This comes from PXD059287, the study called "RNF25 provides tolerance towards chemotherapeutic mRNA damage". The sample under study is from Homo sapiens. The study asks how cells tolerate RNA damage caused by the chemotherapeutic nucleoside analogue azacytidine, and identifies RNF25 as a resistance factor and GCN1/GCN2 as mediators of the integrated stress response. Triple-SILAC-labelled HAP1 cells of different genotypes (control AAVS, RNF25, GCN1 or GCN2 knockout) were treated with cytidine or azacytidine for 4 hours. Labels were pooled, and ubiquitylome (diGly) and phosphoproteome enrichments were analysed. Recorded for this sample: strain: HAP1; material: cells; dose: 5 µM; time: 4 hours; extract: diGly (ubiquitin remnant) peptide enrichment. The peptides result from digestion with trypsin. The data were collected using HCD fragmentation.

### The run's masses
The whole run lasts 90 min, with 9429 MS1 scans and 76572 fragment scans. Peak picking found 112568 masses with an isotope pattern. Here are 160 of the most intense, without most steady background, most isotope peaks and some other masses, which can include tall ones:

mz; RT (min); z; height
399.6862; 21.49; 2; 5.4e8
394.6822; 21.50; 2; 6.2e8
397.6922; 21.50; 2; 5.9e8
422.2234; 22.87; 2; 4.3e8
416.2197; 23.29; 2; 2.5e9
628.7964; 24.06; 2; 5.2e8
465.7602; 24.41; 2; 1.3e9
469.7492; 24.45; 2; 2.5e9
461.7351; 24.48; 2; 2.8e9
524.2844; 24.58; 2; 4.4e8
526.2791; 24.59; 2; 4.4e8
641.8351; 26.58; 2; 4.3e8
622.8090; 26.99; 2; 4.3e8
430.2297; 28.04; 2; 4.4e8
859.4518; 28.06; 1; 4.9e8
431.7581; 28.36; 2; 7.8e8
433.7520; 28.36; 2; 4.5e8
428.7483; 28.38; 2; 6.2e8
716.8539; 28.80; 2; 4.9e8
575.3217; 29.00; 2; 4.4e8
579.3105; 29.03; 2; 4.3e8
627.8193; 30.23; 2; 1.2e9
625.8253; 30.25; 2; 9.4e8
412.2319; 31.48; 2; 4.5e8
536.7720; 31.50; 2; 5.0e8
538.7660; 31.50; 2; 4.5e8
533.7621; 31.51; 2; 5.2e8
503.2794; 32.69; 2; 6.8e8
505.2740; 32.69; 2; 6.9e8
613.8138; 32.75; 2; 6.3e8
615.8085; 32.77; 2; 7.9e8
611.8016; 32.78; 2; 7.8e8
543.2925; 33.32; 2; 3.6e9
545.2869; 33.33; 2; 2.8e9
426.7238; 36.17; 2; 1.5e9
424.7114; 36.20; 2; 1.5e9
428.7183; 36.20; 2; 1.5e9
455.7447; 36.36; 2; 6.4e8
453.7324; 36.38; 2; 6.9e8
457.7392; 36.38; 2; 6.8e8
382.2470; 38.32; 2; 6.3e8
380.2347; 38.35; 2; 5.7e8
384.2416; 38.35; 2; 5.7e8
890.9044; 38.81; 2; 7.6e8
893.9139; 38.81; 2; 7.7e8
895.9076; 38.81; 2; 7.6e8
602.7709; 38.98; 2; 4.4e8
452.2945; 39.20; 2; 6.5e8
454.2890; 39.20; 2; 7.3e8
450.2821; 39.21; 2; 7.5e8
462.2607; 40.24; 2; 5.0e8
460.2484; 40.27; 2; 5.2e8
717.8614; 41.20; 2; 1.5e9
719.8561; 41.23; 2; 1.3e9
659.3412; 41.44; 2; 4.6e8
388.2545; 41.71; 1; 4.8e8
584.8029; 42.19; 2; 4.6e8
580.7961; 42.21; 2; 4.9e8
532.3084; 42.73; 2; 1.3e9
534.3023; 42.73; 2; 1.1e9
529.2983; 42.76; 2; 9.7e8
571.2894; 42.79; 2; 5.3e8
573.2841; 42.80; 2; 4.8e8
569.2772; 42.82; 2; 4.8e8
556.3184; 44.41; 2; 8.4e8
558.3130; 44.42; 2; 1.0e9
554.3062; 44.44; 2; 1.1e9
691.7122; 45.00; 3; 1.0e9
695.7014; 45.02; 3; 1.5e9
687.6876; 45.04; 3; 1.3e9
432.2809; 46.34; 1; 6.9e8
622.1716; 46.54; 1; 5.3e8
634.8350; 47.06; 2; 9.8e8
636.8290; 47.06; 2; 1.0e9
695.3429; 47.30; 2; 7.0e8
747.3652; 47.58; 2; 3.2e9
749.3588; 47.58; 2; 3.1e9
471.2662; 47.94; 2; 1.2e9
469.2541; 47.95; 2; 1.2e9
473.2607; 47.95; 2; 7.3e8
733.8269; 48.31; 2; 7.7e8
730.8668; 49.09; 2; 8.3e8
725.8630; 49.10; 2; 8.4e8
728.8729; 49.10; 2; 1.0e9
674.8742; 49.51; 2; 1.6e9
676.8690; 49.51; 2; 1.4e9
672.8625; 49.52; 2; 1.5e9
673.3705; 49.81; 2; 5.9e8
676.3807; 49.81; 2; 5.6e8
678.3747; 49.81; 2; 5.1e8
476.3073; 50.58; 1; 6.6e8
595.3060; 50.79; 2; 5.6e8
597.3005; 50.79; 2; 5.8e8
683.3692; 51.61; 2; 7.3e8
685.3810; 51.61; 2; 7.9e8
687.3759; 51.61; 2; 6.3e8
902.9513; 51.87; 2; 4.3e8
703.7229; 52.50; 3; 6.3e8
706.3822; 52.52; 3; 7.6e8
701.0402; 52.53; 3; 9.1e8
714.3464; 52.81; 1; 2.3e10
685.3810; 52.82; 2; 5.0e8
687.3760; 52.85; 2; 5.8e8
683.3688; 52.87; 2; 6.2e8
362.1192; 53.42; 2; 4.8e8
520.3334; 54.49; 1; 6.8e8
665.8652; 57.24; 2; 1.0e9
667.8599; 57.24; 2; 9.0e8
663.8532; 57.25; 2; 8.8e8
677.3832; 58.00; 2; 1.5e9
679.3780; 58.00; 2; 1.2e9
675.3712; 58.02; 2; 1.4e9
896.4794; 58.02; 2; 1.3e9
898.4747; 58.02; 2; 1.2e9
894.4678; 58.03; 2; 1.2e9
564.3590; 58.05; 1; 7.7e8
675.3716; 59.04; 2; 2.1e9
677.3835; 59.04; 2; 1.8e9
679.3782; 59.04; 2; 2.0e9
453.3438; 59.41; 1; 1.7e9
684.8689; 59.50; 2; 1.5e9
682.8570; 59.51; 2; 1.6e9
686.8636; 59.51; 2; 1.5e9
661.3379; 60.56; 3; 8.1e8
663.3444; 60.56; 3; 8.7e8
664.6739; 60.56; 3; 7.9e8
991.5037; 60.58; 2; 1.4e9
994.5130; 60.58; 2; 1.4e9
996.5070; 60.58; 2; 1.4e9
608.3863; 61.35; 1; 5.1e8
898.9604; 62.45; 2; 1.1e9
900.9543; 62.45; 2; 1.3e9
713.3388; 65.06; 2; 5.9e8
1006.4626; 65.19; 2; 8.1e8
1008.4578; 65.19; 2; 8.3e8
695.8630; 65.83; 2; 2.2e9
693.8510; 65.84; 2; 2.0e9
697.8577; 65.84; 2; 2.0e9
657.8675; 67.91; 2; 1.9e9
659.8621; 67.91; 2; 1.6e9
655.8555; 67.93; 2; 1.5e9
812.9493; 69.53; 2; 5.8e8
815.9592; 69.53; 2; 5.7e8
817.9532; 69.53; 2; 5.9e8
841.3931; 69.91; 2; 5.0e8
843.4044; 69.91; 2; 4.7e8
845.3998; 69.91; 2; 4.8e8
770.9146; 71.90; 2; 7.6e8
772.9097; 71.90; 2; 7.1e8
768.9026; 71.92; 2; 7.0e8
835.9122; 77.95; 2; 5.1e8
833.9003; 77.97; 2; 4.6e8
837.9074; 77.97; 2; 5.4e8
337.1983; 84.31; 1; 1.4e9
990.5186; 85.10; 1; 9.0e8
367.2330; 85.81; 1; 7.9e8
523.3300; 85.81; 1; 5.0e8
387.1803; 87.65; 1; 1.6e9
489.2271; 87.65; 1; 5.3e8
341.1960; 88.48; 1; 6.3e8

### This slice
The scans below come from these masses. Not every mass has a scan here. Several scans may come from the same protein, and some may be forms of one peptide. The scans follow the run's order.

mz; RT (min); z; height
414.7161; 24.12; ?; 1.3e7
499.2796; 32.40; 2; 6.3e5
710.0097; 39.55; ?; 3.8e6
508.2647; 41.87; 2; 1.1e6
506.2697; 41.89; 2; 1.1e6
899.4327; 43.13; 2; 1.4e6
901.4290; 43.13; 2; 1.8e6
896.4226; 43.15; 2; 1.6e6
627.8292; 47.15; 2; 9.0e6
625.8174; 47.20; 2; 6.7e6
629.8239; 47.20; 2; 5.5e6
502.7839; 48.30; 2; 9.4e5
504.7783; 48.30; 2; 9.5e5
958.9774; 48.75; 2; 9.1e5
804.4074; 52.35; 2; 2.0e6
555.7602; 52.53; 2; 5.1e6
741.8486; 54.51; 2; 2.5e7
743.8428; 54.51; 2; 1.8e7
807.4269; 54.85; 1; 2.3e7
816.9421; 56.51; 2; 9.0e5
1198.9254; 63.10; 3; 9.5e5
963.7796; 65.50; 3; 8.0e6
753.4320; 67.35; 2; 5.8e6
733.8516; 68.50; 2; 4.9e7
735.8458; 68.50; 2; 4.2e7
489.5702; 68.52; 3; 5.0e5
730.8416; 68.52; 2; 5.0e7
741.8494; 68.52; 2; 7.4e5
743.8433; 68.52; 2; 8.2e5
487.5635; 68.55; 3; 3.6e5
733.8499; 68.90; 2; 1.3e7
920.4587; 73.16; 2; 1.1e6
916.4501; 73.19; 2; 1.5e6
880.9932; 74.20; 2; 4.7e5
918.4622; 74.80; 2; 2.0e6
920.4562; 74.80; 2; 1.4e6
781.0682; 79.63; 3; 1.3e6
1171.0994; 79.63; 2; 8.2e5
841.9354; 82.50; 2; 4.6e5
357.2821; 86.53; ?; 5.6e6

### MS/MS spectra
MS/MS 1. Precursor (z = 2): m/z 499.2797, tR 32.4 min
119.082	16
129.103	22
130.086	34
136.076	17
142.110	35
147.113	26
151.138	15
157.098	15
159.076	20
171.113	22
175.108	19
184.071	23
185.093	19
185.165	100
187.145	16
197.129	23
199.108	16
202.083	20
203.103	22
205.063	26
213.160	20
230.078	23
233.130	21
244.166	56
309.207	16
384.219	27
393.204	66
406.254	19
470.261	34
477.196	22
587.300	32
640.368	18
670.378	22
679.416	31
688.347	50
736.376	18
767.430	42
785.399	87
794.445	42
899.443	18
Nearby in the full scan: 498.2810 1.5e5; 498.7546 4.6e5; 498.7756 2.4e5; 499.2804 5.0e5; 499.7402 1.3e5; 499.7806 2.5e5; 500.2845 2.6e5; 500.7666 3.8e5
Rank 1: VLPTYDASK(+4.03), probability 99%
Source protein: Filamin-B (FLNB, O75369)
Ions assigned:
- immonium Y, 136.08
- y1, 151.14
- a2, 185.17
- b2, 213.16
- y3, 309.21
- y7^2+, 393.20
- int. PTYD, 477.20
- y5, 587.30
- y6, 688.35
- y7, 785.40

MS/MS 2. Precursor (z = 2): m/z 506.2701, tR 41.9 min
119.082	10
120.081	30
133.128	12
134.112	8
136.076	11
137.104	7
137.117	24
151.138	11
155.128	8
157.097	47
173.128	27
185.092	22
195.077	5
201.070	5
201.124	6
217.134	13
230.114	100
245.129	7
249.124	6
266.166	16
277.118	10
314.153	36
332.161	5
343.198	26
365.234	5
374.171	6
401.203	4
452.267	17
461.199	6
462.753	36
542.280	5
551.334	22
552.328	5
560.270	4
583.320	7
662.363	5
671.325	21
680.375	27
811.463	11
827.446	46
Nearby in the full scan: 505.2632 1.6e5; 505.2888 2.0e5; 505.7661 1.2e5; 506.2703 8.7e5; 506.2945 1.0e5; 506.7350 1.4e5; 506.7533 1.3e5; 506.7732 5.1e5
Rank 1: SPFEVSVDK(+4.03), probability 99%
Source protein: Filamin-B (FLNB, O75369)
Ions assigned:
- immonium F, 120.08
- y1-18, 133.13
- y1-17, 134.11
- y1, 151.14
- a2, 157.10
- b2, 185.09
- int. PF-28, 217.13
- int. PF, 245.13
- int. FE-28, 249.12
- y2, 266.17
- int. FE, 277.12
- b3-18, 314.15
- b3, 332.16
- y3, 365.23
- int. PFE, 374.17
- int. VSVD, 401.20
- y4, 452.27
- b4, 461.20
- y8^2+, 462.75
- y5, 551.33
- b5, 560.27
- y6-18, 662.36
- y6, 680.38
- y7, 827.45

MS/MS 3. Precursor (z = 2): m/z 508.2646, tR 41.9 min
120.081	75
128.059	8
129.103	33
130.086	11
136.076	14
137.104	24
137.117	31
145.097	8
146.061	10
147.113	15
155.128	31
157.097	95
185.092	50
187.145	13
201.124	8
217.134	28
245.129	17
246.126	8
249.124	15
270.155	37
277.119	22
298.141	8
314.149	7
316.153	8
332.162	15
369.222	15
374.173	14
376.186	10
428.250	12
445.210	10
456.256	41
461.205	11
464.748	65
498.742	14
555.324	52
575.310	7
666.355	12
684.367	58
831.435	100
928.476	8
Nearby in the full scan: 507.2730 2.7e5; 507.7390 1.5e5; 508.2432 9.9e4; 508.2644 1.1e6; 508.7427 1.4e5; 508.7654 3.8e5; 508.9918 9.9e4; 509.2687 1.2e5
Against scan 2, this peptide measures about 3.99 Da heavier. Shared peaks include scan 2's b2, b3 and b4. Shifted by that mass: scan 2's y1 to 155.13, y2 to 270.16, y3 to 369.22, y4 to 456.26, y5 to 555.32.
Rank 1: SPFEVSVDK(+8.01), probability 99%
Source protein: Filamin-B (FLNB, O75369)
Ions assigned:
- immonium F, 120.08
- y1-18, 137.12
- y1, 155.13
- a2, 157.10
- b2, 185.09
- int. PF-28, 217.13
- int. PF, 245.13
- int. FE-28, 249.12
- y2, 270.16
- int. FE, 277.12
- int. EVS-18, 298.14
- b3-18, 314.15
- int. EVS, 316.15
- b3, 332.16
- y3, 369.22
- int. PFE, 374.17
- int. FEV, 376.19
- y4, 456.26
- b4, 461.21
- y8^2+, 464.75
- y5, 555.32
- y6-18, 666.36
- y6, 684.37
- y7, 831.44

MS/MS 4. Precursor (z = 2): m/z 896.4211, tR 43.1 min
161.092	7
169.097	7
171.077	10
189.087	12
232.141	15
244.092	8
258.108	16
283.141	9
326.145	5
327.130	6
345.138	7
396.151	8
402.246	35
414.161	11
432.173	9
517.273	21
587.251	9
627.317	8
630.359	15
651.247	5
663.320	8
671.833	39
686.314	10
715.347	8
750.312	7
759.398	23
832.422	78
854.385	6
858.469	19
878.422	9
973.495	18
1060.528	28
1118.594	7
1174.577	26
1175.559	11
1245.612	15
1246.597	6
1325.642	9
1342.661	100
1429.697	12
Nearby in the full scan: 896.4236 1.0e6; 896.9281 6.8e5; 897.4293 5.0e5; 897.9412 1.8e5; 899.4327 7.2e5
Rank 1: TSSSSPANSDVEIDGIGR, probability 99%
Source protein: Zinc finger C3H1 domain-containing protein (ZFC3H1, O60293)
Ions assigned:
- a2, 161.09
- int. PA, 169.10
- b2-18, 171.08
- b2, 189.09
- y2, 232.14
- b3-18, 258.11
- int. PAN, 283.14
- b4-18, 345.14
- y4, 402.25
- b5-18, 432.17
- y5, 517.27
- y6, 630.36
- y13-17^2+, 663.32
- y13^2+, 671.83
- y14^2+, 715.35
- y7, 759.40
- y8, 858.47
- y9, 973.50
- y10, 1060.53
- y11, 1174.58
- y12, 1245.61
- y13-17, 1325.64
- y13, 1342.66
- y14, 1429.70

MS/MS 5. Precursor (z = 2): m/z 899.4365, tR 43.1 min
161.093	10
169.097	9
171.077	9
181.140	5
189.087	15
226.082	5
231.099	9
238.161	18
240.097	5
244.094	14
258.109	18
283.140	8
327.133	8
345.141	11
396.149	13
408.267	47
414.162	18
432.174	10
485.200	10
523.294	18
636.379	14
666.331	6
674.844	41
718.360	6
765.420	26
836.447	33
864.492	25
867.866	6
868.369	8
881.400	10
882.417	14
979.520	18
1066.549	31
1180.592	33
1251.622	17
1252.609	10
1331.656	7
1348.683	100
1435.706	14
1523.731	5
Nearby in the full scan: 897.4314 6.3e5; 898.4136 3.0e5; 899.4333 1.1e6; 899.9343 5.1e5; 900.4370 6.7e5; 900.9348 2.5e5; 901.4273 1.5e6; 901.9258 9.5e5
Compared with scan 4, the neutral mass is about 6.03 Da heavier. Recurring here: that scan's b2. Shifted by that mass: that scan's y4 to 408.27, y5 to 523.29, y6 to 636.38, y7 to 765.42, y8 to 864.49.
Rank 1: TSSSSPANSDVEIDGIGR(+6.02), probability 99%
Source protein: Zinc finger C3H1 domain-containing protein (ZFC3H1, O60293)
Ions assigned:
- a2, 161.09
- int. PA, 169.10
- b2-18, 171.08
- y1, 181.14
- b2, 189.09
- y2, 238.16
- b3-18, 258.11
- int. PAN, 283.14
- b4-18, 345.14
- y4, 408.27
- b5-18, 432.17
- int. PANSD, 485.20
- y5, 523.29
- y6, 636.38
- y13-17^2+, 666.33
- y13^2+, 674.84
- y14^2+, 718.36
- y7, 765.42
- y8, 864.49
- y9, 979.52
- y10, 1066.55
- y11, 1180.59
- y12, 1251.62
- y13-17, 1331.66
- y13, 1348.68
- y14, 1435.71

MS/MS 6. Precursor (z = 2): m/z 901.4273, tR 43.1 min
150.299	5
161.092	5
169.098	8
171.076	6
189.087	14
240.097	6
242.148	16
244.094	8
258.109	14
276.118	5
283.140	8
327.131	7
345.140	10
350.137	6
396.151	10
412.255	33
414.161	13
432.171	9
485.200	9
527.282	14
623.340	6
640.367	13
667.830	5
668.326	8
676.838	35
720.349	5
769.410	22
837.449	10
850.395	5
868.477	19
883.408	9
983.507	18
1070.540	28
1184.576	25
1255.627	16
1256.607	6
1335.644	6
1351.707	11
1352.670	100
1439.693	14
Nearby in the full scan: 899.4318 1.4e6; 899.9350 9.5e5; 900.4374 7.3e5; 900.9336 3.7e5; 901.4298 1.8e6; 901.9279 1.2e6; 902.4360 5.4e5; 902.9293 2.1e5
Relative to scan 4, this peptide measures about 10.01 Da heavier. The peaks in common include that scan's b2. Moved by the same mass: scan 4's y2 to 242.15, y4 to 412.26, y5 to 527.28, y6 to 640.37, y7 to 769.41.
Rank 1: TSSSSPANSDVEIDGIGR(+10.01), probability 99%
Source protein: Zinc finger C3H1 domain-containing protein (ZFC3H1, O60293)
Ions assigned:
- a2, 161.09
- int. PA, 169.10
- b2-18, 171.08
- b2, 189.09
- y2, 242.15
- b3-18, 258.11
- b3, 276.12
- int. PAN, 283.14
- b4-18, 345.14
- y4, 412.26
- b5-18, 432.17
- int. PANSD, 485.20
- y5, 527.28
- y6-17, 623.34
- y6, 640.37
- y13-18^2+, 667.83
- y13-17^2+, 668.33
- y13^2+, 676.84
- y14^2+, 720.35
- y7, 769.41
- y8, 868.48
- y9, 983.51
- y10, 1070.54
- y11, 1184.58
- y12, 1255.63
- y13-17, 1335.64
- y13, 1352.67
- y14, 1439.69

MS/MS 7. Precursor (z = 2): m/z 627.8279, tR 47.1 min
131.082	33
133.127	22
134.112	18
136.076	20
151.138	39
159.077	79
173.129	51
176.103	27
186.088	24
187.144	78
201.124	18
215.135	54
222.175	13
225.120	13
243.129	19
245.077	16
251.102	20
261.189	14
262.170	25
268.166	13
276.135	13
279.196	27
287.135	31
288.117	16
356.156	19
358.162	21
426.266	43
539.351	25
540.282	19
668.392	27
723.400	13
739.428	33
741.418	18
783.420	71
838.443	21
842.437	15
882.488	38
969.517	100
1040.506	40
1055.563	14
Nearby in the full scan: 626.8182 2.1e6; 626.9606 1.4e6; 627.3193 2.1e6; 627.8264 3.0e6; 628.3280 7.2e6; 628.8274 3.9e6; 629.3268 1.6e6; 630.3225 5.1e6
Rank 1: TGEEVGFVVDAK(+4.03), probability 65%
Source protein: Filamin-B (FLNB, O75369), if the peptide is right
Ions assigned:
- a2, 131.08
- y1-18, 133.13
- y1-17, 134.11
- y1, 151.14
- b2, 159.08
- y2, 222.18
- b3, 288.12
- int. EEV, 358.16
- y10-17^2+, 540.28
- y7, 739.43

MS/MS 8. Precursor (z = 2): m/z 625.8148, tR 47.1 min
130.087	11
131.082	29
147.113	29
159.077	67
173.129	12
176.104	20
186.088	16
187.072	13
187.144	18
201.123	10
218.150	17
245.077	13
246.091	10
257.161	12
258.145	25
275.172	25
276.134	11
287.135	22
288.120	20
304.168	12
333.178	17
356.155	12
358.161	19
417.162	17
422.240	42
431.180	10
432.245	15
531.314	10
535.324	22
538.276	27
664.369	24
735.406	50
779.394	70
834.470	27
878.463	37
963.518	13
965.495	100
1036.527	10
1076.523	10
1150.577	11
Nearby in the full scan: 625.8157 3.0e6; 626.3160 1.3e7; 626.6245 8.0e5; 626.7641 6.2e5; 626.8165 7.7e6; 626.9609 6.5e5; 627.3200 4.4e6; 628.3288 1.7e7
Rank 1: TGEEVGFVVDAK, probability 99%
Source protein: Filamin-B (FLNB, O75369)
Ions assigned:
- y1-17, 130.09
- a2, 131.08
- y1, 147.11
- b2, 159.08
- y2-17, 201.12
- y2, 218.15
- b3, 288.12
- int. VGF, 304.17
- y3, 333.18
- int. EEV, 358.16
- b4, 417.16
- y4, 432.25
- y5, 531.31
- y7, 735.41
- y8, 834.47
- y9, 963.52
Probable second peptide in the scan: TGQSVDELFQK/2 at m/z 626.32, with y2 275.17, b3 287.14, y3 422.24, y4 535.32, y5 664.37, y6 779.39, y7 878.46, y8 965.50, y10 1150.58

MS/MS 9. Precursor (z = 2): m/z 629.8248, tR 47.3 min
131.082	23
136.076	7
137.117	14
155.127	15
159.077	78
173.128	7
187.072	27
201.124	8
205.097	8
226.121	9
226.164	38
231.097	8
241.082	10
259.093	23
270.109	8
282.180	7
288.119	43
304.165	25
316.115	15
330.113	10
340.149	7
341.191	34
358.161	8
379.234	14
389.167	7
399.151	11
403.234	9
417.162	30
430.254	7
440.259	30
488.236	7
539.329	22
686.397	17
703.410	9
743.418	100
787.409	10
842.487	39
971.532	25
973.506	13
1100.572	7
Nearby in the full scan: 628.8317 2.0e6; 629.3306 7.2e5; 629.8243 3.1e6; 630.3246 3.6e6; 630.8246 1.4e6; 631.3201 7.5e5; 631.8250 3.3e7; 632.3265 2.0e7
Against scan 8, the neutral mass is about 8.02 Da heavier. Shared peaks include scan 8's b2, b3 and b4. Shifted by that mass: scan 8's y1 to 155.13, y2 to 226.16, y3 to 341.19, y4 to 440.26, y5 to 539.33.
Rank 1: TGEEVGFVVDAK(+8.01), probability 99%
Source protein: Filamin-B (FLNB, O75369)
Ions assigned:
- a2, 131.08
- y1-18, 137.12
- y1, 155.13
- b2, 159.08
- int. GE, 187.07
- int. GF, 205.10
- y2, 226.16
- int. EE-28, 231.10
- int. EE-18, 241.08
- int. EE, 259.09
- b3-18, 270.11
- b3, 288.12
- int. VGF, 304.17
- int. GEE, 316.12
- int. EEV-18, 340.15
- y3, 341.19
- int. EEV, 358.16
- a4, 389.17
- b4-18, 399.15
- int. VGFV, 403.23
- b4, 417.16
- y4, 440.26
- y5, 539.33
- y6, 686.40
- y7, 743.42
- y8, 842.49
- y9, 971.53
- y10, 1100.57

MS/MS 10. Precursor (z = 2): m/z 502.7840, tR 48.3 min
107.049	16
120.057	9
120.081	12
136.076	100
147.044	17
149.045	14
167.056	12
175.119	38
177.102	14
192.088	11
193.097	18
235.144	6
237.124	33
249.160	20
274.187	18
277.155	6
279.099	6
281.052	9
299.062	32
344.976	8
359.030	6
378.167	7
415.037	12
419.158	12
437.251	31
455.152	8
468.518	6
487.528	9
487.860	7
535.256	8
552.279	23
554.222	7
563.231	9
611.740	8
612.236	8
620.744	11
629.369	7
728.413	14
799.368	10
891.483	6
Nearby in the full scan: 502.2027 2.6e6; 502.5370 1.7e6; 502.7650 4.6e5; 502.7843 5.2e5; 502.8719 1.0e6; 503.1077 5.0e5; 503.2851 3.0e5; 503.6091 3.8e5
Rank 1: unassigned

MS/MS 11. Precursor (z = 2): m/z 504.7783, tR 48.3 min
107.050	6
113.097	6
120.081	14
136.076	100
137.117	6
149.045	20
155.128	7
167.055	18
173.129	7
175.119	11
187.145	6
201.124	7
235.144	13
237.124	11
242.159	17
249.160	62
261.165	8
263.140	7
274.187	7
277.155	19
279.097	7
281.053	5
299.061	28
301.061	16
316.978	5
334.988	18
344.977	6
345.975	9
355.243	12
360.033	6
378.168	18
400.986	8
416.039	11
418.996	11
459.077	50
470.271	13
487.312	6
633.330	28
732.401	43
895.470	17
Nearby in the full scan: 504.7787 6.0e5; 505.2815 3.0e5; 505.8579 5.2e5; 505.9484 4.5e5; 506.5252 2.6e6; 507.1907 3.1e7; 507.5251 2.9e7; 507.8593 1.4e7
Rank 1: LYVYDLSK(+8.01), probability 99%
Source protein: Desumoylating isopeptidase 1 (DESI1, Q6ICB0)
Ions assigned:
- immonium Y, 136.08
- y1-18, 137.12
- y1, 155.13
- int. LS-28, 173.13
- int. LS, 201.12
- int. YV-28, 235.14
- y2, 242.16
- a2, 249.16
- int. YV, 263.14
- b2, 277.16
- int. YD, 279.10
- y3, 355.24
- int. VYD, 378.17
- y4, 470.27
- y5, 633.33
- y6, 732.40
- y7, 895.47

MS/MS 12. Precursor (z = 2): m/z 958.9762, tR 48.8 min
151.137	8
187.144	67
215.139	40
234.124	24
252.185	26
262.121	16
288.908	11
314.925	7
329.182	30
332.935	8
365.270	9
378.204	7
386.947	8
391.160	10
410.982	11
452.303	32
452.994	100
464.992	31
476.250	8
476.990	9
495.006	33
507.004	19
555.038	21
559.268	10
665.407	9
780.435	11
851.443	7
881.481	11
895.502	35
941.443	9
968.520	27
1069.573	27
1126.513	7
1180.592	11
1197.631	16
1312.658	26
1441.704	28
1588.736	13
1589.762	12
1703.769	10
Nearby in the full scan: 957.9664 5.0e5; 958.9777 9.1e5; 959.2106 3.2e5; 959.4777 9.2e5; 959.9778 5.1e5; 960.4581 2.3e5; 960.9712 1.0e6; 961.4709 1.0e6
Rank 1: TLNFEDQTSTDNVSITK(+4.03), probability 99%
Source protein: Zinc finger C3H1 domain-containing protein (ZFC3H1, O60293)
Ions assigned:
- y1, 151.14
- a2, 187.14
- b2, 215.14
- int. NF-28, 234.12
- y2, 252.19
- int. NF, 262.12
- b3, 329.18
- y3, 365.27
- int. NFE, 391.16
- y4, 452.30
- b4, 476.25
- y6, 665.41
- y7, 780.44
- y8, 881.48
- y9, 968.52
- y10, 1069.57
- y11-17, 1180.59
- y11, 1197.63
- y12, 1312.66
- y13, 1441.70
- y14, 1588.74

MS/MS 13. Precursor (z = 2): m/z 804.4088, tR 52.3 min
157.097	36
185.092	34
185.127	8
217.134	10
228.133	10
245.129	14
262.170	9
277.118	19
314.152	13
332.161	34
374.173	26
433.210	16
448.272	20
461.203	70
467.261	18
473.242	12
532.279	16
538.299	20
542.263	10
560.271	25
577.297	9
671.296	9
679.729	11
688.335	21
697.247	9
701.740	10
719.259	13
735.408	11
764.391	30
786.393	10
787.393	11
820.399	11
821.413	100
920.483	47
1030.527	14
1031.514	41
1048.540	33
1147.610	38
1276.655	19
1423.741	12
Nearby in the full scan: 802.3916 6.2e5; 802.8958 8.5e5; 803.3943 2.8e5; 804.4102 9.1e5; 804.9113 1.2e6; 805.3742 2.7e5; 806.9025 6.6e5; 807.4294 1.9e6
Rank 1: SPFEVQVGPEAGMQK(+4.03), probability 99%
Source protein: Filamin-B (FLNB, O75369)
Ions assigned:
- a2, 157.10
- b2, 185.09
- int. PF-28, 217.13
- int. VQ, 228.13
- int. PF, 245.13
- y2-17, 262.17
- int. FE, 277.12
- b3-18, 314.15
- b3, 332.16
- int. PFE, 374.17
- a4, 433.21
- b4, 461.20
- y4, 467.26
- int. PFEV, 473.24
- a5, 532.28
- y5, 538.30
- b5-18, 542.26
- b5, 560.27
- b6, 688.34
- y7, 764.39
- b7, 787.39
- y8, 821.41
- y9, 920.48
- y10-18, 1030.53
- y10-17, 1031.51
- y10, 1048.54
- y11, 1147.61
- y12, 1276.66

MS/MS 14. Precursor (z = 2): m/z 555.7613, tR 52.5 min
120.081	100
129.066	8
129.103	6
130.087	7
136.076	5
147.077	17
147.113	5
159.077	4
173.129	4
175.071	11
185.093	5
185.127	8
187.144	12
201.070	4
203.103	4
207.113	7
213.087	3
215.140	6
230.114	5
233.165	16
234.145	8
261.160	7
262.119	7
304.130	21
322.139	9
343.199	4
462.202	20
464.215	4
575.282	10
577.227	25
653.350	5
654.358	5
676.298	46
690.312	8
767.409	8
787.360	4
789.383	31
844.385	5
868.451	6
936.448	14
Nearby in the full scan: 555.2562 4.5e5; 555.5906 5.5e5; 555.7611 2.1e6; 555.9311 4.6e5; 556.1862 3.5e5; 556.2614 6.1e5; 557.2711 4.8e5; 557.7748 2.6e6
Rank 1: SSFLVDC[+125.0477]SK, probability 90%
Source protein: Filamin-B (FLNB, O75369)
Ions assigned:
- immonium F, 120.08
- y1-18, 129.10
- y1-17, 130.09
- a2, 147.08
- y1, 147.11
- b2, 175.07
- int. FL-28, 233.17
- y2, 234.15
- int. FL, 261.16
- b3-18, 304.13
- b3, 322.14
- y3, 462.20
- y4, 577.23
- y5, 676.30
- y6, 789.38
- y7, 936.45

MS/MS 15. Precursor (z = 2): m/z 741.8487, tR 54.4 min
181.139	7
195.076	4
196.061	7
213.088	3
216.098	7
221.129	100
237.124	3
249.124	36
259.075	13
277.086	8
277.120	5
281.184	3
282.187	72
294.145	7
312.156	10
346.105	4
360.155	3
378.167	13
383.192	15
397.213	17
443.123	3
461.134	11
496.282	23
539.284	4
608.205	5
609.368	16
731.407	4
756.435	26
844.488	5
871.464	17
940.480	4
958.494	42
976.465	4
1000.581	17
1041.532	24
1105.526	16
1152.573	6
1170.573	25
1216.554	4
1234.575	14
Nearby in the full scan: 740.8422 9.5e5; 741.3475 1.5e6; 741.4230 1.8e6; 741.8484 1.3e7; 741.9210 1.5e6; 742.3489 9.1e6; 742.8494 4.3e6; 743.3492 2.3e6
Rank 1: TFEM(+15.99)SDFIVDTR(+6.02), probability 99%
Source protein: Filamin-B (FLNB, O75369)
Ions assigned:
- y1, 181.14
- a2, 221.13
- b2, 249.12
- int. EM(+15.99)-18, 259.08
- int. EM(+15.99), 277.09
- int. FE, 277.12
- y2, 282.19
- b3-18, 360.16
- b3, 378.17
- y3, 397.21
- y4, 496.28
- y5, 609.37
- y6, 756.44
- y7, 871.46
- y8-18, 940.48
- y8, 958.49
- y9-64, 1041.53
- y9, 1105.53
- y10-64, 1170.57
- y10-18, 1216.55
- y10, 1234.58

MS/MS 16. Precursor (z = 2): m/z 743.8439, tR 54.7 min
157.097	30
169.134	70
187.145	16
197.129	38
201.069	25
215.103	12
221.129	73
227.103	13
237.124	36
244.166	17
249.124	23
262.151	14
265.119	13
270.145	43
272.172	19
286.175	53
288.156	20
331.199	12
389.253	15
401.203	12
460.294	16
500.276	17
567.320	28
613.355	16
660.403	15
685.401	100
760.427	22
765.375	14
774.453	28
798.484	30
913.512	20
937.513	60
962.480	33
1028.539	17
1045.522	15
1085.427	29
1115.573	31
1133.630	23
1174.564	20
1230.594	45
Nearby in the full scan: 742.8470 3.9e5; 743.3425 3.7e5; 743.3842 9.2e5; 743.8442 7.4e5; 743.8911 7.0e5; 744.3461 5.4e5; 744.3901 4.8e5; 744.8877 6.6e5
Relative to scan 15, the neutral mass is about 3.99 Da heavier. Shared peaks include that scan's b2. Shifted by that mass: scan 15's y2 to 286.18, y3 to 401.20, y4 to 500.28, y5 to 613.36, y6 to 760.43.
Rank 1: TFEM(+15.99)SDFIVDTR(+10.01), probability 99%
Source protein: Filamin-B (FLNB, O75369)
Ions assigned:
- a2, 221.13
- b2, 249.12
- y2, 286.18
- y3, 401.20
- y4, 500.28
- y5, 613.36
- y6, 760.43
- y8, 962.48
- y9-64, 1045.52
- y10-64, 1174.56

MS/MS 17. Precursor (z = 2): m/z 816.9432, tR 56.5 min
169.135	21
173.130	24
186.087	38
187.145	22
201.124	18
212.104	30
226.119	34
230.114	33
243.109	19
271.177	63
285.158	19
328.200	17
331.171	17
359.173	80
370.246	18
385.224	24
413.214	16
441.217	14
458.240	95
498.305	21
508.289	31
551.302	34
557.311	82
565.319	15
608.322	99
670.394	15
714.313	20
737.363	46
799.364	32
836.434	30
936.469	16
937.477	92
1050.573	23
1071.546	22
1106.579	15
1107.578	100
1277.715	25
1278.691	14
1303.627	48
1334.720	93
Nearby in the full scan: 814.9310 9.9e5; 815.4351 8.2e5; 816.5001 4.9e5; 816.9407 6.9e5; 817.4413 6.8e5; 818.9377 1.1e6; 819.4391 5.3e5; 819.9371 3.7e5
Rank 1: GAGIGGLGITVEGPSESK(+4.03), probability 99%
Source protein: Filamin-B (FLNB, O75369)
Ions assigned:
- int. TV-28, 173.13
- b3, 186.09
- int. TV, 201.12
- int. GIGG, 285.16
- a6, 385.22
- b6, 413.21
- b7-18, 508.29
- y5, 551.30
- b8-18, 565.32
- y6, 608.32
- y7, 737.36
- y8, 836.43
- y9, 937.48
- y10, 1050.57
- y11, 1107.58
- y14, 1334.72

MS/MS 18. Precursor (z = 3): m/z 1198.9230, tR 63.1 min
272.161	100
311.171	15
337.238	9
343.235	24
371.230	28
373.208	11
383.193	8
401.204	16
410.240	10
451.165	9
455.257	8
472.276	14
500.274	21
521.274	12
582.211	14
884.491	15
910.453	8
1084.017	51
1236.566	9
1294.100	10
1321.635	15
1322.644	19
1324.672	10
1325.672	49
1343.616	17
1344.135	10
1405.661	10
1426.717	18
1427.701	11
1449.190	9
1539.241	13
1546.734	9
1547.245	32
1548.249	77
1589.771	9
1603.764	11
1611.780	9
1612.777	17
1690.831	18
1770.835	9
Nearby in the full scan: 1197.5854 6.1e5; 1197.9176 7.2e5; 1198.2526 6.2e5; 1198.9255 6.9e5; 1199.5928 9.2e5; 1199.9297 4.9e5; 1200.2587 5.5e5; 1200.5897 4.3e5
Rank 1: TGLVEPVNVVDNGDGTHTVTYTPSQEGPYMVSVK(+4.03), probability 90%
Source protein: a variant or close relative of Filamin-B (FLNB, O75369)
Ions assigned:
- b3, 272.16
- int. PVN, 311.17
- y3, 337.24
- a4, 343.24
- b4, 371.23
- int. PVNV, 410.24
- a5, 472.28
- b5, 500.27
- y8, 884.49
- y24^2+, 1294.10
- y12, 1325.67
- y25^2+, 1343.62
- y13, 1426.72
- y29-18^2+, 1539.24
- y29^2+, 1548.25
- y14, 1589.77
- y30-18^2+, 1603.76
- y30^2+, 1612.78
- y15, 1690.83

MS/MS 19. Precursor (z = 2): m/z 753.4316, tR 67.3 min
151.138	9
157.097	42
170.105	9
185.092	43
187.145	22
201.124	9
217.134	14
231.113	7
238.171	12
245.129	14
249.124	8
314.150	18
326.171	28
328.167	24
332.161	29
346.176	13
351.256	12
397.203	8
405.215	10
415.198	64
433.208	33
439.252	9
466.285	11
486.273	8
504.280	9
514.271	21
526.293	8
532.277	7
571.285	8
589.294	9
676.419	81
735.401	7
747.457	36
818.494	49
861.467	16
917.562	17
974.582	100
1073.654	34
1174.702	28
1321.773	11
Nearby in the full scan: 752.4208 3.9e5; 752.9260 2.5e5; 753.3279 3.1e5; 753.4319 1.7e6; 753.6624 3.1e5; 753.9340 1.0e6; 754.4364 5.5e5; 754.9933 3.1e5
Rank 1: SPFTVGVAAPLDLSK(+4.03), probability 99%
Source protein: Filamin-B (FLNB, O75369)
Ions assigned:
- y1, 151.14
- a2, 157.10
- b2, 185.09
- int. TV, 201.12
- int. PF-28, 217.13
- int. FT-18, 231.11
- y2, 238.17
- int. PF, 245.13
- int. FT, 249.12
- b3-18, 314.15
- int. PLD, 326.17
- int. PFT-18, 328.17
- b3, 332.16
- int. PFT, 346.18
- y3, 351.26
- a4, 405.22
- b4-18, 415.20
- b4, 433.21
- y4, 466.29
- a5, 504.28
- b5-18, 514.27
- b5, 532.28
- b6-18, 571.29
- b6, 589.29
- y6, 676.42
- y7, 747.46
- y8, 818.49
- y9, 917.56
- y10, 974.58
- y11, 1073.65
- y12, 1174.70
- y13, 1321.77

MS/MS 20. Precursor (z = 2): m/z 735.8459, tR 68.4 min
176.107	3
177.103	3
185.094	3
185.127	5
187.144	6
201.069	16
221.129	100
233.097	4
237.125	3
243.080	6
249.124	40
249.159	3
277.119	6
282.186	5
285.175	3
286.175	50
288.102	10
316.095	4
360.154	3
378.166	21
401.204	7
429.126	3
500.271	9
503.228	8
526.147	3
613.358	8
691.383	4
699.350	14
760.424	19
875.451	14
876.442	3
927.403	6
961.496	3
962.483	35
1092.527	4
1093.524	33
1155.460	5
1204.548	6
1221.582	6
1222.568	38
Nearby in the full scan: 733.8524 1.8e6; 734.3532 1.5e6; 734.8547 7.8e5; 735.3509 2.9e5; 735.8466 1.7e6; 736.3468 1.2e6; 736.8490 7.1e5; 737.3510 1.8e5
Against scan 16, this peptide measures about 16.00 Da lighter. Recurring here: scan 16's b2, y2, y3, y4, y5, y6 and y8.
Rank 1: TFEMSDFIVDTR(+10.01), probability 99%
Source protein: Filamin-B (FLNB, O75369)
Ions assigned:
- y1, 185.13
- a2, 221.13
- b2, 249.12
- int. FE, 277.12
- y2, 286.18
- b3-18, 360.15
- b3, 378.17
- y3, 401.20
- y4, 500.27
- y5, 613.36
- y6, 760.42
- y7, 875.45
- y8, 962.48
- y9, 1093.52
- y10-18, 1204.55
- y10, 1222.57

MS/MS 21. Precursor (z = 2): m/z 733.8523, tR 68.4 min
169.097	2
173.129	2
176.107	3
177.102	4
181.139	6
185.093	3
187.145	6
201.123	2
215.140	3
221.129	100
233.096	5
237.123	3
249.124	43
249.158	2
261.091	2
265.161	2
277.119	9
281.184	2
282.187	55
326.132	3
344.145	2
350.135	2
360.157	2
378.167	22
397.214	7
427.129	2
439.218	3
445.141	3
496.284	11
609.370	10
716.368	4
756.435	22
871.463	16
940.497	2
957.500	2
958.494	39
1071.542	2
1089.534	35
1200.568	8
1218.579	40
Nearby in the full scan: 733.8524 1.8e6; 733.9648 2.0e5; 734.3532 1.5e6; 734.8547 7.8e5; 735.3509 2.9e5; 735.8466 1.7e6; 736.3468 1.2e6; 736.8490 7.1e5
Relative to scan 15, this peptide measures about 15.99 Da lighter. Shared peaks include scan 15's y1, y2, y3, y4, y5, y6, y7 and y8. Shifted by that mass: scan 15's y9 to 1089.53, y10 to 1218.58.
Rank 1: TFEMSDFIVDTR(+6.02), probability 99%
Source protein: Filamin-B (FLNB, O75369)
Ions assigned:
- y1, 181.14
- a2, 221.13
- int. EM-28, 233.10
- b2, 249.12
- int. EM, 261.09
- y2-17, 265.16
- int. FE, 277.12
- y2, 282.19
- int. SDF, 350.14
- b3-18, 360.16
- b3, 378.17
- y3, 397.21
- y4, 496.28
- y5, 609.37
- y6, 756.44
- y7, 871.46
- y8, 958.49
- y9, 1089.53
- y10-18, 1200.57
- y10, 1218.58

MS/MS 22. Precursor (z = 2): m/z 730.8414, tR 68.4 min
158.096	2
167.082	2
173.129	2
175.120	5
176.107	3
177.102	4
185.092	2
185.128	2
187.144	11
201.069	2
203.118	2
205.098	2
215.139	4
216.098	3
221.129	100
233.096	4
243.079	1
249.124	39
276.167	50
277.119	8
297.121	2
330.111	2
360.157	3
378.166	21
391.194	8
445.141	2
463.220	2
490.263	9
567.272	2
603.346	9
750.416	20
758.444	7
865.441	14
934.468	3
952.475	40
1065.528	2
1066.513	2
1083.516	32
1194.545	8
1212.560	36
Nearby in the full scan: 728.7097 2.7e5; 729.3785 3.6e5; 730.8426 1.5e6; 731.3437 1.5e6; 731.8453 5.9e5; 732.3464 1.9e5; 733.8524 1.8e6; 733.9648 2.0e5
Compared with scan 21, the neutral mass is about 6.02 Da lighter. The peaks in common include scan 21's b2 and b3. Moved by the same mass: that scan's y1 to 175.12, y2 to 276.17, y3 to 391.19, y4 to 490.26, y5 to 603.35.
Rank 1: TFEMSDFIVDTR, probability 99%
Source protein: Filamin-B (FLNB, O75369)
Ions assigned:
- y1, 175.12
- a2, 221.13
- b2, 249.12
- y2, 276.17
- int. FE, 277.12
- b3-18, 360.16
- b3, 378.17
- y3, 391.19
- int. SDFI, 463.22
- y4, 490.26
- y5, 603.35
- y6, 750.42
- y7, 865.44
- y8-18, 934.47
- y8, 952.48
- y9, 1083.52
- y10-18, 1194.55
- y10, 1212.56

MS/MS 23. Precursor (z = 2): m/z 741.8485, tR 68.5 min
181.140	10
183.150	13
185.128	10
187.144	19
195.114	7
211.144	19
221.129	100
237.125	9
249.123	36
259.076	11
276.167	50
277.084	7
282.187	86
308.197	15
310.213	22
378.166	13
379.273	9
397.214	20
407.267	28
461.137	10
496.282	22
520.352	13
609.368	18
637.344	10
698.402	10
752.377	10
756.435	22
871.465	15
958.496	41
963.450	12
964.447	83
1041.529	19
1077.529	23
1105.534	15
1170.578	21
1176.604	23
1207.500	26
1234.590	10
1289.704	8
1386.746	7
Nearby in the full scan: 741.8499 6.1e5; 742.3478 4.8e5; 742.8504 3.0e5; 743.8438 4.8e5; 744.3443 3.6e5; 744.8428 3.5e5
Same precursor as scan 15, but 14 min later. Shared peaks include scan 15's y3, y4, y5, y6, y7, y8, y9 and y10.
Rank 1: TFEM(+15.99)SDFIVDTR(+6.02), probability 99%
Source protein: Filamin-B (FLNB, O75369)
Ions assigned:
- y1, 181.14
- a2, 221.13
- b2, 249.12
- int. EM(+15.99)-18, 259.08
- int. EM(+15.99), 277.08
- y2, 282.19
- b3, 378.17
- y3, 397.21
- y4, 496.28
- y5, 609.37
- y6, 756.44
- y7, 871.47
- y8, 958.50
- y9-64, 1041.53
- y9, 1105.53
- y10-64, 1170.58
- y10, 1234.59

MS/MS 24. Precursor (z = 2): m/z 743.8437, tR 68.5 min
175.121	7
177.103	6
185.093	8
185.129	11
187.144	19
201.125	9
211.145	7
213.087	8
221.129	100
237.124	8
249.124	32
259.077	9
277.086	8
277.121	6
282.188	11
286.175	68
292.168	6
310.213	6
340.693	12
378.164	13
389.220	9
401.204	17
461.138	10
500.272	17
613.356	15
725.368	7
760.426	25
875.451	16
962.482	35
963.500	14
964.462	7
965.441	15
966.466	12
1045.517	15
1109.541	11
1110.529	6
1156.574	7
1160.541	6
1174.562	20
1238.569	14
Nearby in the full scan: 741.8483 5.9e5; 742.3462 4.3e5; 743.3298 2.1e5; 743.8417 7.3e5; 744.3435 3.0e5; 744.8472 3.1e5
The same precursor as scan 16, but 14 min later. Recurring here: that scan's b2, y2, y3, y4, y5, y6 and y8.
Rank 1: TFEM(+15.99)SDFIVDTR(+10.01), probability 99%
Source protein: Filamin-B (FLNB, O75369)
Ions assigned:
- y1, 185.13
- a2, 221.13
- b2, 249.12
- int. EM(+15.99)-18, 259.08
- int. EM(+15.99), 277.09
- int. FE, 277.12
- y2, 286.18
- b3, 378.16
- y3, 401.20
- y4, 500.27
- y5, 613.36
- y6, 760.43
- y7, 875.45
- y8, 962.48
- y9-64, 1045.52
- y10-64, 1174.56
- y10, 1238.57

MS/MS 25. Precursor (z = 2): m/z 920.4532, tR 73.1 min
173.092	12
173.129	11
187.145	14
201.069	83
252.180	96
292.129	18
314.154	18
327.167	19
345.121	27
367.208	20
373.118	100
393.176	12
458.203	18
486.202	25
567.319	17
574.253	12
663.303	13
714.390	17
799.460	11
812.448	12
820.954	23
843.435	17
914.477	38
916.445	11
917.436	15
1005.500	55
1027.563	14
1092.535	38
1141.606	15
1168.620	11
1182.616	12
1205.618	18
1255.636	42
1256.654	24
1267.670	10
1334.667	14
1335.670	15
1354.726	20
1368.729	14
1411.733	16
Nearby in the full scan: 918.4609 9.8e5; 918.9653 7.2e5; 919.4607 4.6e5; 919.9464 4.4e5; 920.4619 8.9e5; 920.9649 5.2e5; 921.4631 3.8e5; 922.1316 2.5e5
Rank 1: SGC[+125.0477]IVNNLAEFTVDPK[+8.0142], probability 90%
Source protein: Filamin-B (FLNB, O75369)
Ions assigned:
- y2, 252.18
- a3, 345.12
- y3, 367.21
- b3, 373.12
- b4, 486.20
- y5, 567.32
- y6, 714.39
- y7, 843.44
- y8, 914.48
- y9, 1027.56
- y10, 1141.61
- y11, 1255.64
- y12, 1354.73

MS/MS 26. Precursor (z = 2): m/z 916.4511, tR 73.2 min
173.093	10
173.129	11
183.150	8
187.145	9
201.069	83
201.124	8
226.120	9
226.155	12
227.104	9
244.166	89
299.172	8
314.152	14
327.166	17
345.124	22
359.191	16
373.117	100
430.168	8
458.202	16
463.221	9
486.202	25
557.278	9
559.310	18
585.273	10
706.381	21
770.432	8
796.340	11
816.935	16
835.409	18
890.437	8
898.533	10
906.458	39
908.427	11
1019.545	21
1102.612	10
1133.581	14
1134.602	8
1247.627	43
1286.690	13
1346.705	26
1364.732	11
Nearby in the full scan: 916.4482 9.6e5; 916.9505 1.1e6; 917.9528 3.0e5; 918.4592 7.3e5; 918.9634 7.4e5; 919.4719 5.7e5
Against scan 25, the neutral mass is about 8.00 Da lighter. Shared peaks include that scan's b3 and b4. Moved by the same mass: that scan's y5 to 559.31, y6 to 706.38, y8 to 906.46, y9 to 1019.55, y10 to 1133.58.
Rank 1: SGC[+125.0477]IVNNLAEFTVDPK, probability 90%
Source protein: Filamin-B (FLNB, O75369)
Ions assigned:
- int. TV-28, 173.13
- int. TV, 201.12
- y2-18, 226.16
- y2, 244.17
- int. NLA, 299.17
- a3, 345.12
- y3, 359.19
- b3, 373.12
- int. FTVD, 463.22
- b4, 486.20
- a5, 557.28
- y5, 559.31
- b5, 585.27
- y6, 706.38
- b7-17, 796.34
- y7, 835.41
- y8, 906.46
- b8-18, 908.43
- y9, 1019.55
- y10, 1133.58
- y11, 1247.63
- y12, 1346.71

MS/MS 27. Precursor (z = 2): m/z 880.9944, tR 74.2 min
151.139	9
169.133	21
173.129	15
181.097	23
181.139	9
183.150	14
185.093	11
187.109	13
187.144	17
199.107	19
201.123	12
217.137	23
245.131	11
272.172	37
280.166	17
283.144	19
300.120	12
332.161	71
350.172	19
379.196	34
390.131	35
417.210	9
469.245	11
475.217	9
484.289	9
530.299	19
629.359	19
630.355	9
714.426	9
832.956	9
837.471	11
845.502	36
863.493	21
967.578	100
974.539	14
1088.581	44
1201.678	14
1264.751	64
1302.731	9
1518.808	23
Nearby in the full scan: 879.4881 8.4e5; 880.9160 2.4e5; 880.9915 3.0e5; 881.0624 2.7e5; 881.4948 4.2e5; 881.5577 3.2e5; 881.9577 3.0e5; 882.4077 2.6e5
Rank 1: VSYFPTVPGVYIVSTK(+4.03), probability 90%
Source protein: Filamin-B (FLNB, O75369)
Ions assigned:
- y1, 151.14
- b2, 187.11
- b3-18, 332.16
- b3, 350.17
- y9^2+, 484.29
- int. PGVYI, 530.30
- y9, 967.58
- y12, 1264.75

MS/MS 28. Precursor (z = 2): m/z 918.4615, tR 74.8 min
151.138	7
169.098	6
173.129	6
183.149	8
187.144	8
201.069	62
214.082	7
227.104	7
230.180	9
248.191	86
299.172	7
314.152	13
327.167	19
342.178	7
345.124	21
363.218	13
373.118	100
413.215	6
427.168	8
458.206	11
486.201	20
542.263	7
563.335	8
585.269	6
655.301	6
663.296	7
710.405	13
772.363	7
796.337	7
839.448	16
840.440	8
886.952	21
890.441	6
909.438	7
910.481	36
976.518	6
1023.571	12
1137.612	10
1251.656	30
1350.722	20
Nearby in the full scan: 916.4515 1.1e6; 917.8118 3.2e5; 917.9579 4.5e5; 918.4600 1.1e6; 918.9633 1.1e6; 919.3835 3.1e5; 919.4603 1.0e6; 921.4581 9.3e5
Compared with scan 26, the neutral mass is about 4.02 Da heavier. Recurring here: scan 26's b3, b4 and b5. Shifted by that mass: that scan's y2 to 248.19, y3 to 363.22, y5 to 563.34, y6 to 710.41, y7 to 839.45.
Rank 1: SGC[+125.0477]IVNNLAEFTVDPK[+4.0251], probability 90%
Source protein: Filamin-B (FLNB, O75369)
Ions assigned:
- y1, 151.14
- y2-18, 230.18
- y2, 248.19
- int. NLA, 299.17
- int. NNL, 342.18
- a3, 345.12
- y3, 363.22
- b3, 373.12
- int. NNLA, 413.22
- a4, 458.21
- b4, 486.20
- y5, 563.34
- b5, 585.27
- y6, 710.41
- b7-17, 796.34
- y7, 839.45
- y8, 910.48
- y9, 1023.57
- y10, 1137.61
- y11, 1251.66
- y12, 1350.72

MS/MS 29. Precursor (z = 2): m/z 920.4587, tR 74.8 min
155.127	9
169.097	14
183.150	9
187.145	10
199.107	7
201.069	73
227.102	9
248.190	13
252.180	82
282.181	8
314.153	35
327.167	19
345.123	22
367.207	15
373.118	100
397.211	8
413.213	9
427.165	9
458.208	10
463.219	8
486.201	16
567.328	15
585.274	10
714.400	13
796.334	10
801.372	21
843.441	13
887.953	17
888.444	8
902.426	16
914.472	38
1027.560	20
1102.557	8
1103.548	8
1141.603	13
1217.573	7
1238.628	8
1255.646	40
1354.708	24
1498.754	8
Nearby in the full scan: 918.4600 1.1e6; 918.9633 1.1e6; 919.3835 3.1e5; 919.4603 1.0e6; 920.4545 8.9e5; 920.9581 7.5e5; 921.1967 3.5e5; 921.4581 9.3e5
The same precursor as scan 25, but 2 min later. Recurring here: scan 25's y5, y6, y7, y8, y9, y10, y11 and y12.
Rank 1: SGC[+125.0477]IVNNLAEFTVDPK[+8.0142], probability 90%
Source protein: Filamin-B (FLNB, O75369)
Ions assigned:
- y1, 155.13
- y2, 252.18
- a3, 345.12
- y3, 367.21
- b3, 373.12
- int. NNLA, 413.21
- a4, 458.21
- int. FTVD, 463.22
- b4, 486.20
- y5, 567.33
- b5, 585.27
- y6, 714.40
- b7-17, 796.33
- y7, 843.44
- y8, 914.47
- y9, 1027.56
- y10, 1141.60
- y11-17, 1238.63
- y11, 1255.65
- y12, 1354.71

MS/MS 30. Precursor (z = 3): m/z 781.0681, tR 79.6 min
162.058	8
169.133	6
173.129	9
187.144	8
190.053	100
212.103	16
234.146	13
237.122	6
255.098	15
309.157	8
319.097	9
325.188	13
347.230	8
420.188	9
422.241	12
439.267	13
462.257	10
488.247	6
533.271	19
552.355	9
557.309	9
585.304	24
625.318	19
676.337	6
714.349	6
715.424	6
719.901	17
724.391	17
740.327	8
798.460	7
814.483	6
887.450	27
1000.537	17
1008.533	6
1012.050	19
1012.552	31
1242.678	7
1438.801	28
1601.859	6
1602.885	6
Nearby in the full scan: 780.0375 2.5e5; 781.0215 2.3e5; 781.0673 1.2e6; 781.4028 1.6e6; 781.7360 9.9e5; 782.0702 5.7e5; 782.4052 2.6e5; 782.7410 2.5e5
Rank 1: (+42.01)-M(+15.99)EPPNLYPVK(+114.04)LYVYDLSK, probability 99%
Source protein: Desumoylating isopeptidase 1 (DESI1, Q6ICB0)
Ions assigned:
- a1, 162.06
- b1, 190.05
- int. PN, 212.10
- y2, 234.15
- b2-64, 255.10
- int. PPN, 309.16
- b2, 319.10
- int. PNL, 325.19
- y3, 347.23
- int. PPNL, 422.24
- int. PVK(+114.04), 439.27
- y4, 462.26
- int. PNLY, 488.25
- int. PVK(+114.04)L, 552.36
- int. PPNLY, 585.30
- y5, 625.32
- y11^2+, 719.90
- y6, 724.39
- b6, 740.33
- int. PVK(+114.04)LYV, 814.48
- y7, 887.45
- y8, 1000.54
- y16^2+, 1012.05
- y16^2+ 13C, 1012.55
- y9, 1242.68
- y11, 1438.80
- y12, 1601.86

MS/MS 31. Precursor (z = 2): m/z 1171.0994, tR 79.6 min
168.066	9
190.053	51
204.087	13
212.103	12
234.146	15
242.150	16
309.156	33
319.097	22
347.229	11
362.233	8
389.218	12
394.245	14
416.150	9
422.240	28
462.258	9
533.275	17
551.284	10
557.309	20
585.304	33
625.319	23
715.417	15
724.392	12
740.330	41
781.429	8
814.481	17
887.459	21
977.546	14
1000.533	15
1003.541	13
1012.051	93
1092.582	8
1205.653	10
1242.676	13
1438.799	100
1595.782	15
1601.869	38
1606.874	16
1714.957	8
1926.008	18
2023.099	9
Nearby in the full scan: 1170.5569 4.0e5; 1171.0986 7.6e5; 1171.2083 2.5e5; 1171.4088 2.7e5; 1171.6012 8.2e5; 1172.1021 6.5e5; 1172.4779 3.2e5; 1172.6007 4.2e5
Same neutral mass as scan 30, in a different charge state and at about the same time. Shared peaks include scan 30's y5, y6, y7, y8, y9, y11, y12 and y16^2+.
Rank 1: (+42.01)-M(+15.99)EPPNLYPVK(+114.04)LYVYDLSK, probability 99%
Source protein: Desumoylating isopeptidase 1 (DESI1, Q6ICB0)
Ions assigned:
- b1, 190.05
- int. PN, 212.10
- y2, 234.15
- int. PPN, 309.16
- b2, 319.10
- y3, 347.23
- b3, 416.15
- int. PPNL, 422.24
- y4, 462.26
- int. PPNLY, 585.30
- y5, 625.32
- int. PVK(+114.04)LY, 715.42
- y6, 724.39
- b6, 740.33
- int. PVK(+114.04)LYV, 814.48
- y7, 887.46
- y8, 1000.53
- y16-17^2+, 1003.54
- y16^2+, 1012.05
- y9, 1242.68
- y11, 1438.80
- y12, 1601.87
- y13, 1714.96
- y16, 2023.10

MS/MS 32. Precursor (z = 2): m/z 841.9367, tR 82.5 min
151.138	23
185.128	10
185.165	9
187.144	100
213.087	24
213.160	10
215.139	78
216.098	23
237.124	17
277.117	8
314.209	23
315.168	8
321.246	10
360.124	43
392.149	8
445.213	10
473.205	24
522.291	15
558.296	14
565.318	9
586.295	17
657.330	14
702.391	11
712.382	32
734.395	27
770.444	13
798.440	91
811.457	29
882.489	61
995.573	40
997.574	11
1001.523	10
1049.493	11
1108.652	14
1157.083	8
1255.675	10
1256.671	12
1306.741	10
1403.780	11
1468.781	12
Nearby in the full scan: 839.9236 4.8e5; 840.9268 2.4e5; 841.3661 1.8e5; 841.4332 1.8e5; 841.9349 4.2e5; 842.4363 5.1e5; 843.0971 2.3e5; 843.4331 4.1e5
Rank 1: TNPDM(+15.99)LLAVFEDAVK(+4.03), probability 99%
Source protein: Zinc finger C3H1 domain-containing protein (ZFC3H1, O60293)
Ions assigned:
- y1, 151.14
- b2, 216.10
- y3, 321.25
- int. PDM(+15.99), 360.12
- int. FED, 392.15
- int. PDM(+15.99)L, 473.21
- y5, 565.32
- int. PDM(+15.99)LL, 586.30
- int. PDM(+15.99)LLA, 657.33
- y13-64^2+, 702.39
- y6, 712.38
- y13^2+, 734.40
- y7, 811.46
- y8, 882.49
- y9, 995.57
- y10, 1108.65
- y11, 1255.68
- y11 13C, 1256.67
- y13-64, 1403.78

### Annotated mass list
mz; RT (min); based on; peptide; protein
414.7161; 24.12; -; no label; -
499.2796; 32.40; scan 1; VLPTYDASK(+4.03); FLNB
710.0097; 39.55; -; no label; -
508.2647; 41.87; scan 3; SPFEVSVDK(+8.01); FLNB
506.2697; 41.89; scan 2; SPFEVSVDK(+4.03); FLNB
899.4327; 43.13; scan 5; TSSSSPANSDVEIDGIGR(+6.02); ZFC3H1
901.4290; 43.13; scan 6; TSSSSPANSDVEIDGIGR(+10.01); ZFC3H1
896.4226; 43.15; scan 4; TSSSSPANSDVEIDGIGR; ZFC3H1
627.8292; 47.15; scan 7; TGEEVGFVVDAK(+4.03) (uncertain); FLNB, if the peptide is right
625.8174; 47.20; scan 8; TGEEVGFVVDAK; FLNB
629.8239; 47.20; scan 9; TGEEVGFVVDAK(+8.01); FLNB
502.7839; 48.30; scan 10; no label; -
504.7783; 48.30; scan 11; LYVYDLSK(+8.01); DESI1
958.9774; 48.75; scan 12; TLNFEDQTSTDNVSITK(+4.03); ZFC3H1
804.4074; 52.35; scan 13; SPFEVQVGPEAGMQK(+4.03); FLNB
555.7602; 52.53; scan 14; SSFLVDC[+125.0477]SK; FLNB
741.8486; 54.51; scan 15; TFEM(+15.99)SDFIVDTR(+6.02); FLNB
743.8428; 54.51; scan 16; TFEM(+15.99)SDFIVDTR(+10.01); FLNB
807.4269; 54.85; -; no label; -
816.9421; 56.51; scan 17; GAGIGGLGITVEGPSESK(+4.03); FLNB
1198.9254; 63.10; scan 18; TGLVEPVNVVDNGDGTHTVTYTPSQEGPYMVSVK(+4.03); a variant or close relative of FLNB
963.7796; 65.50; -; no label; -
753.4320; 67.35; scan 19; SPFTVGVAAPLDLSK(+4.03); FLNB
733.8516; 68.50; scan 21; TFEMSDFIVDTR(+6.02); FLNB
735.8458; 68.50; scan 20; TFEMSDFIVDTR(+10.01); FLNB
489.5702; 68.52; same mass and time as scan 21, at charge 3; TFEMSDFIVDTR(+6.02); FLNB
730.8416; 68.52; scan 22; TFEMSDFIVDTR; FLNB
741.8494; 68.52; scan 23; TFEM(+15.99)SDFIVDTR(+6.02); FLNB
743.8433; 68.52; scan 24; TFEM(+15.99)SDFIVDTR(+10.01); FLNB
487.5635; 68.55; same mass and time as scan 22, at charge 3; TFEMSDFIVDTR; FLNB
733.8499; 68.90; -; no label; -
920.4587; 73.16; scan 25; SGC[+125.0477]IVNNLAEFTVDPK[+8.0142]; FLNB
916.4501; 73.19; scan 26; SGC[+125.0477]IVNNLAEFTVDPK; FLNB
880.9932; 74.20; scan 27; VSYFPTVPGVYIVSTK(+4.03); FLNB
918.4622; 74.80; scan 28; SGC[+125.0477]IVNNLAEFTVDPK[+4.0251]; FLNB
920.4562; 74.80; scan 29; SGC[+125.0477]IVNNLAEFTVDPK[+8.0142]; FLNB
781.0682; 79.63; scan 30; (+42.01)-M(+15.99)EPPNLYPVK(+114.04)LYVYDLSK; DESI1
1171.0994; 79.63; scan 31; (+42.01)-M(+15.99)EPPNLYPVK(+114.04)LYVYDLSK; DESI1
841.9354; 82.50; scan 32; TNPDM(+15.99)LLAVFEDAVK(+4.03); ZFC3H1
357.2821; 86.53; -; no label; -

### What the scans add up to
- Scans 1, 2, 3, 8, 9, 13, 14, 15, 16, 17, 18, 19, 20, 21, 22, 23, 24, 25, 26, 27, 28 and 29: 11 peptides of Filamin-B (FLNB, O75369) or of its close relatives. Scan 7 may belong here too.
- Scans 4, 5, 6, 12 and 32: 3 peptides of Zinc finger C3H1 domain-containing protein (ZFC3H1, O60293). These scans cover residues 263-279, 801-818 and 1571-1585 of its 1989 residues.
- Scans 11, 30 and 31: 2 peptides of Desumoylating isopeptidase 1 (DESI1, Q6ICB0). These scans cover residues 1-18 of its 168 residues.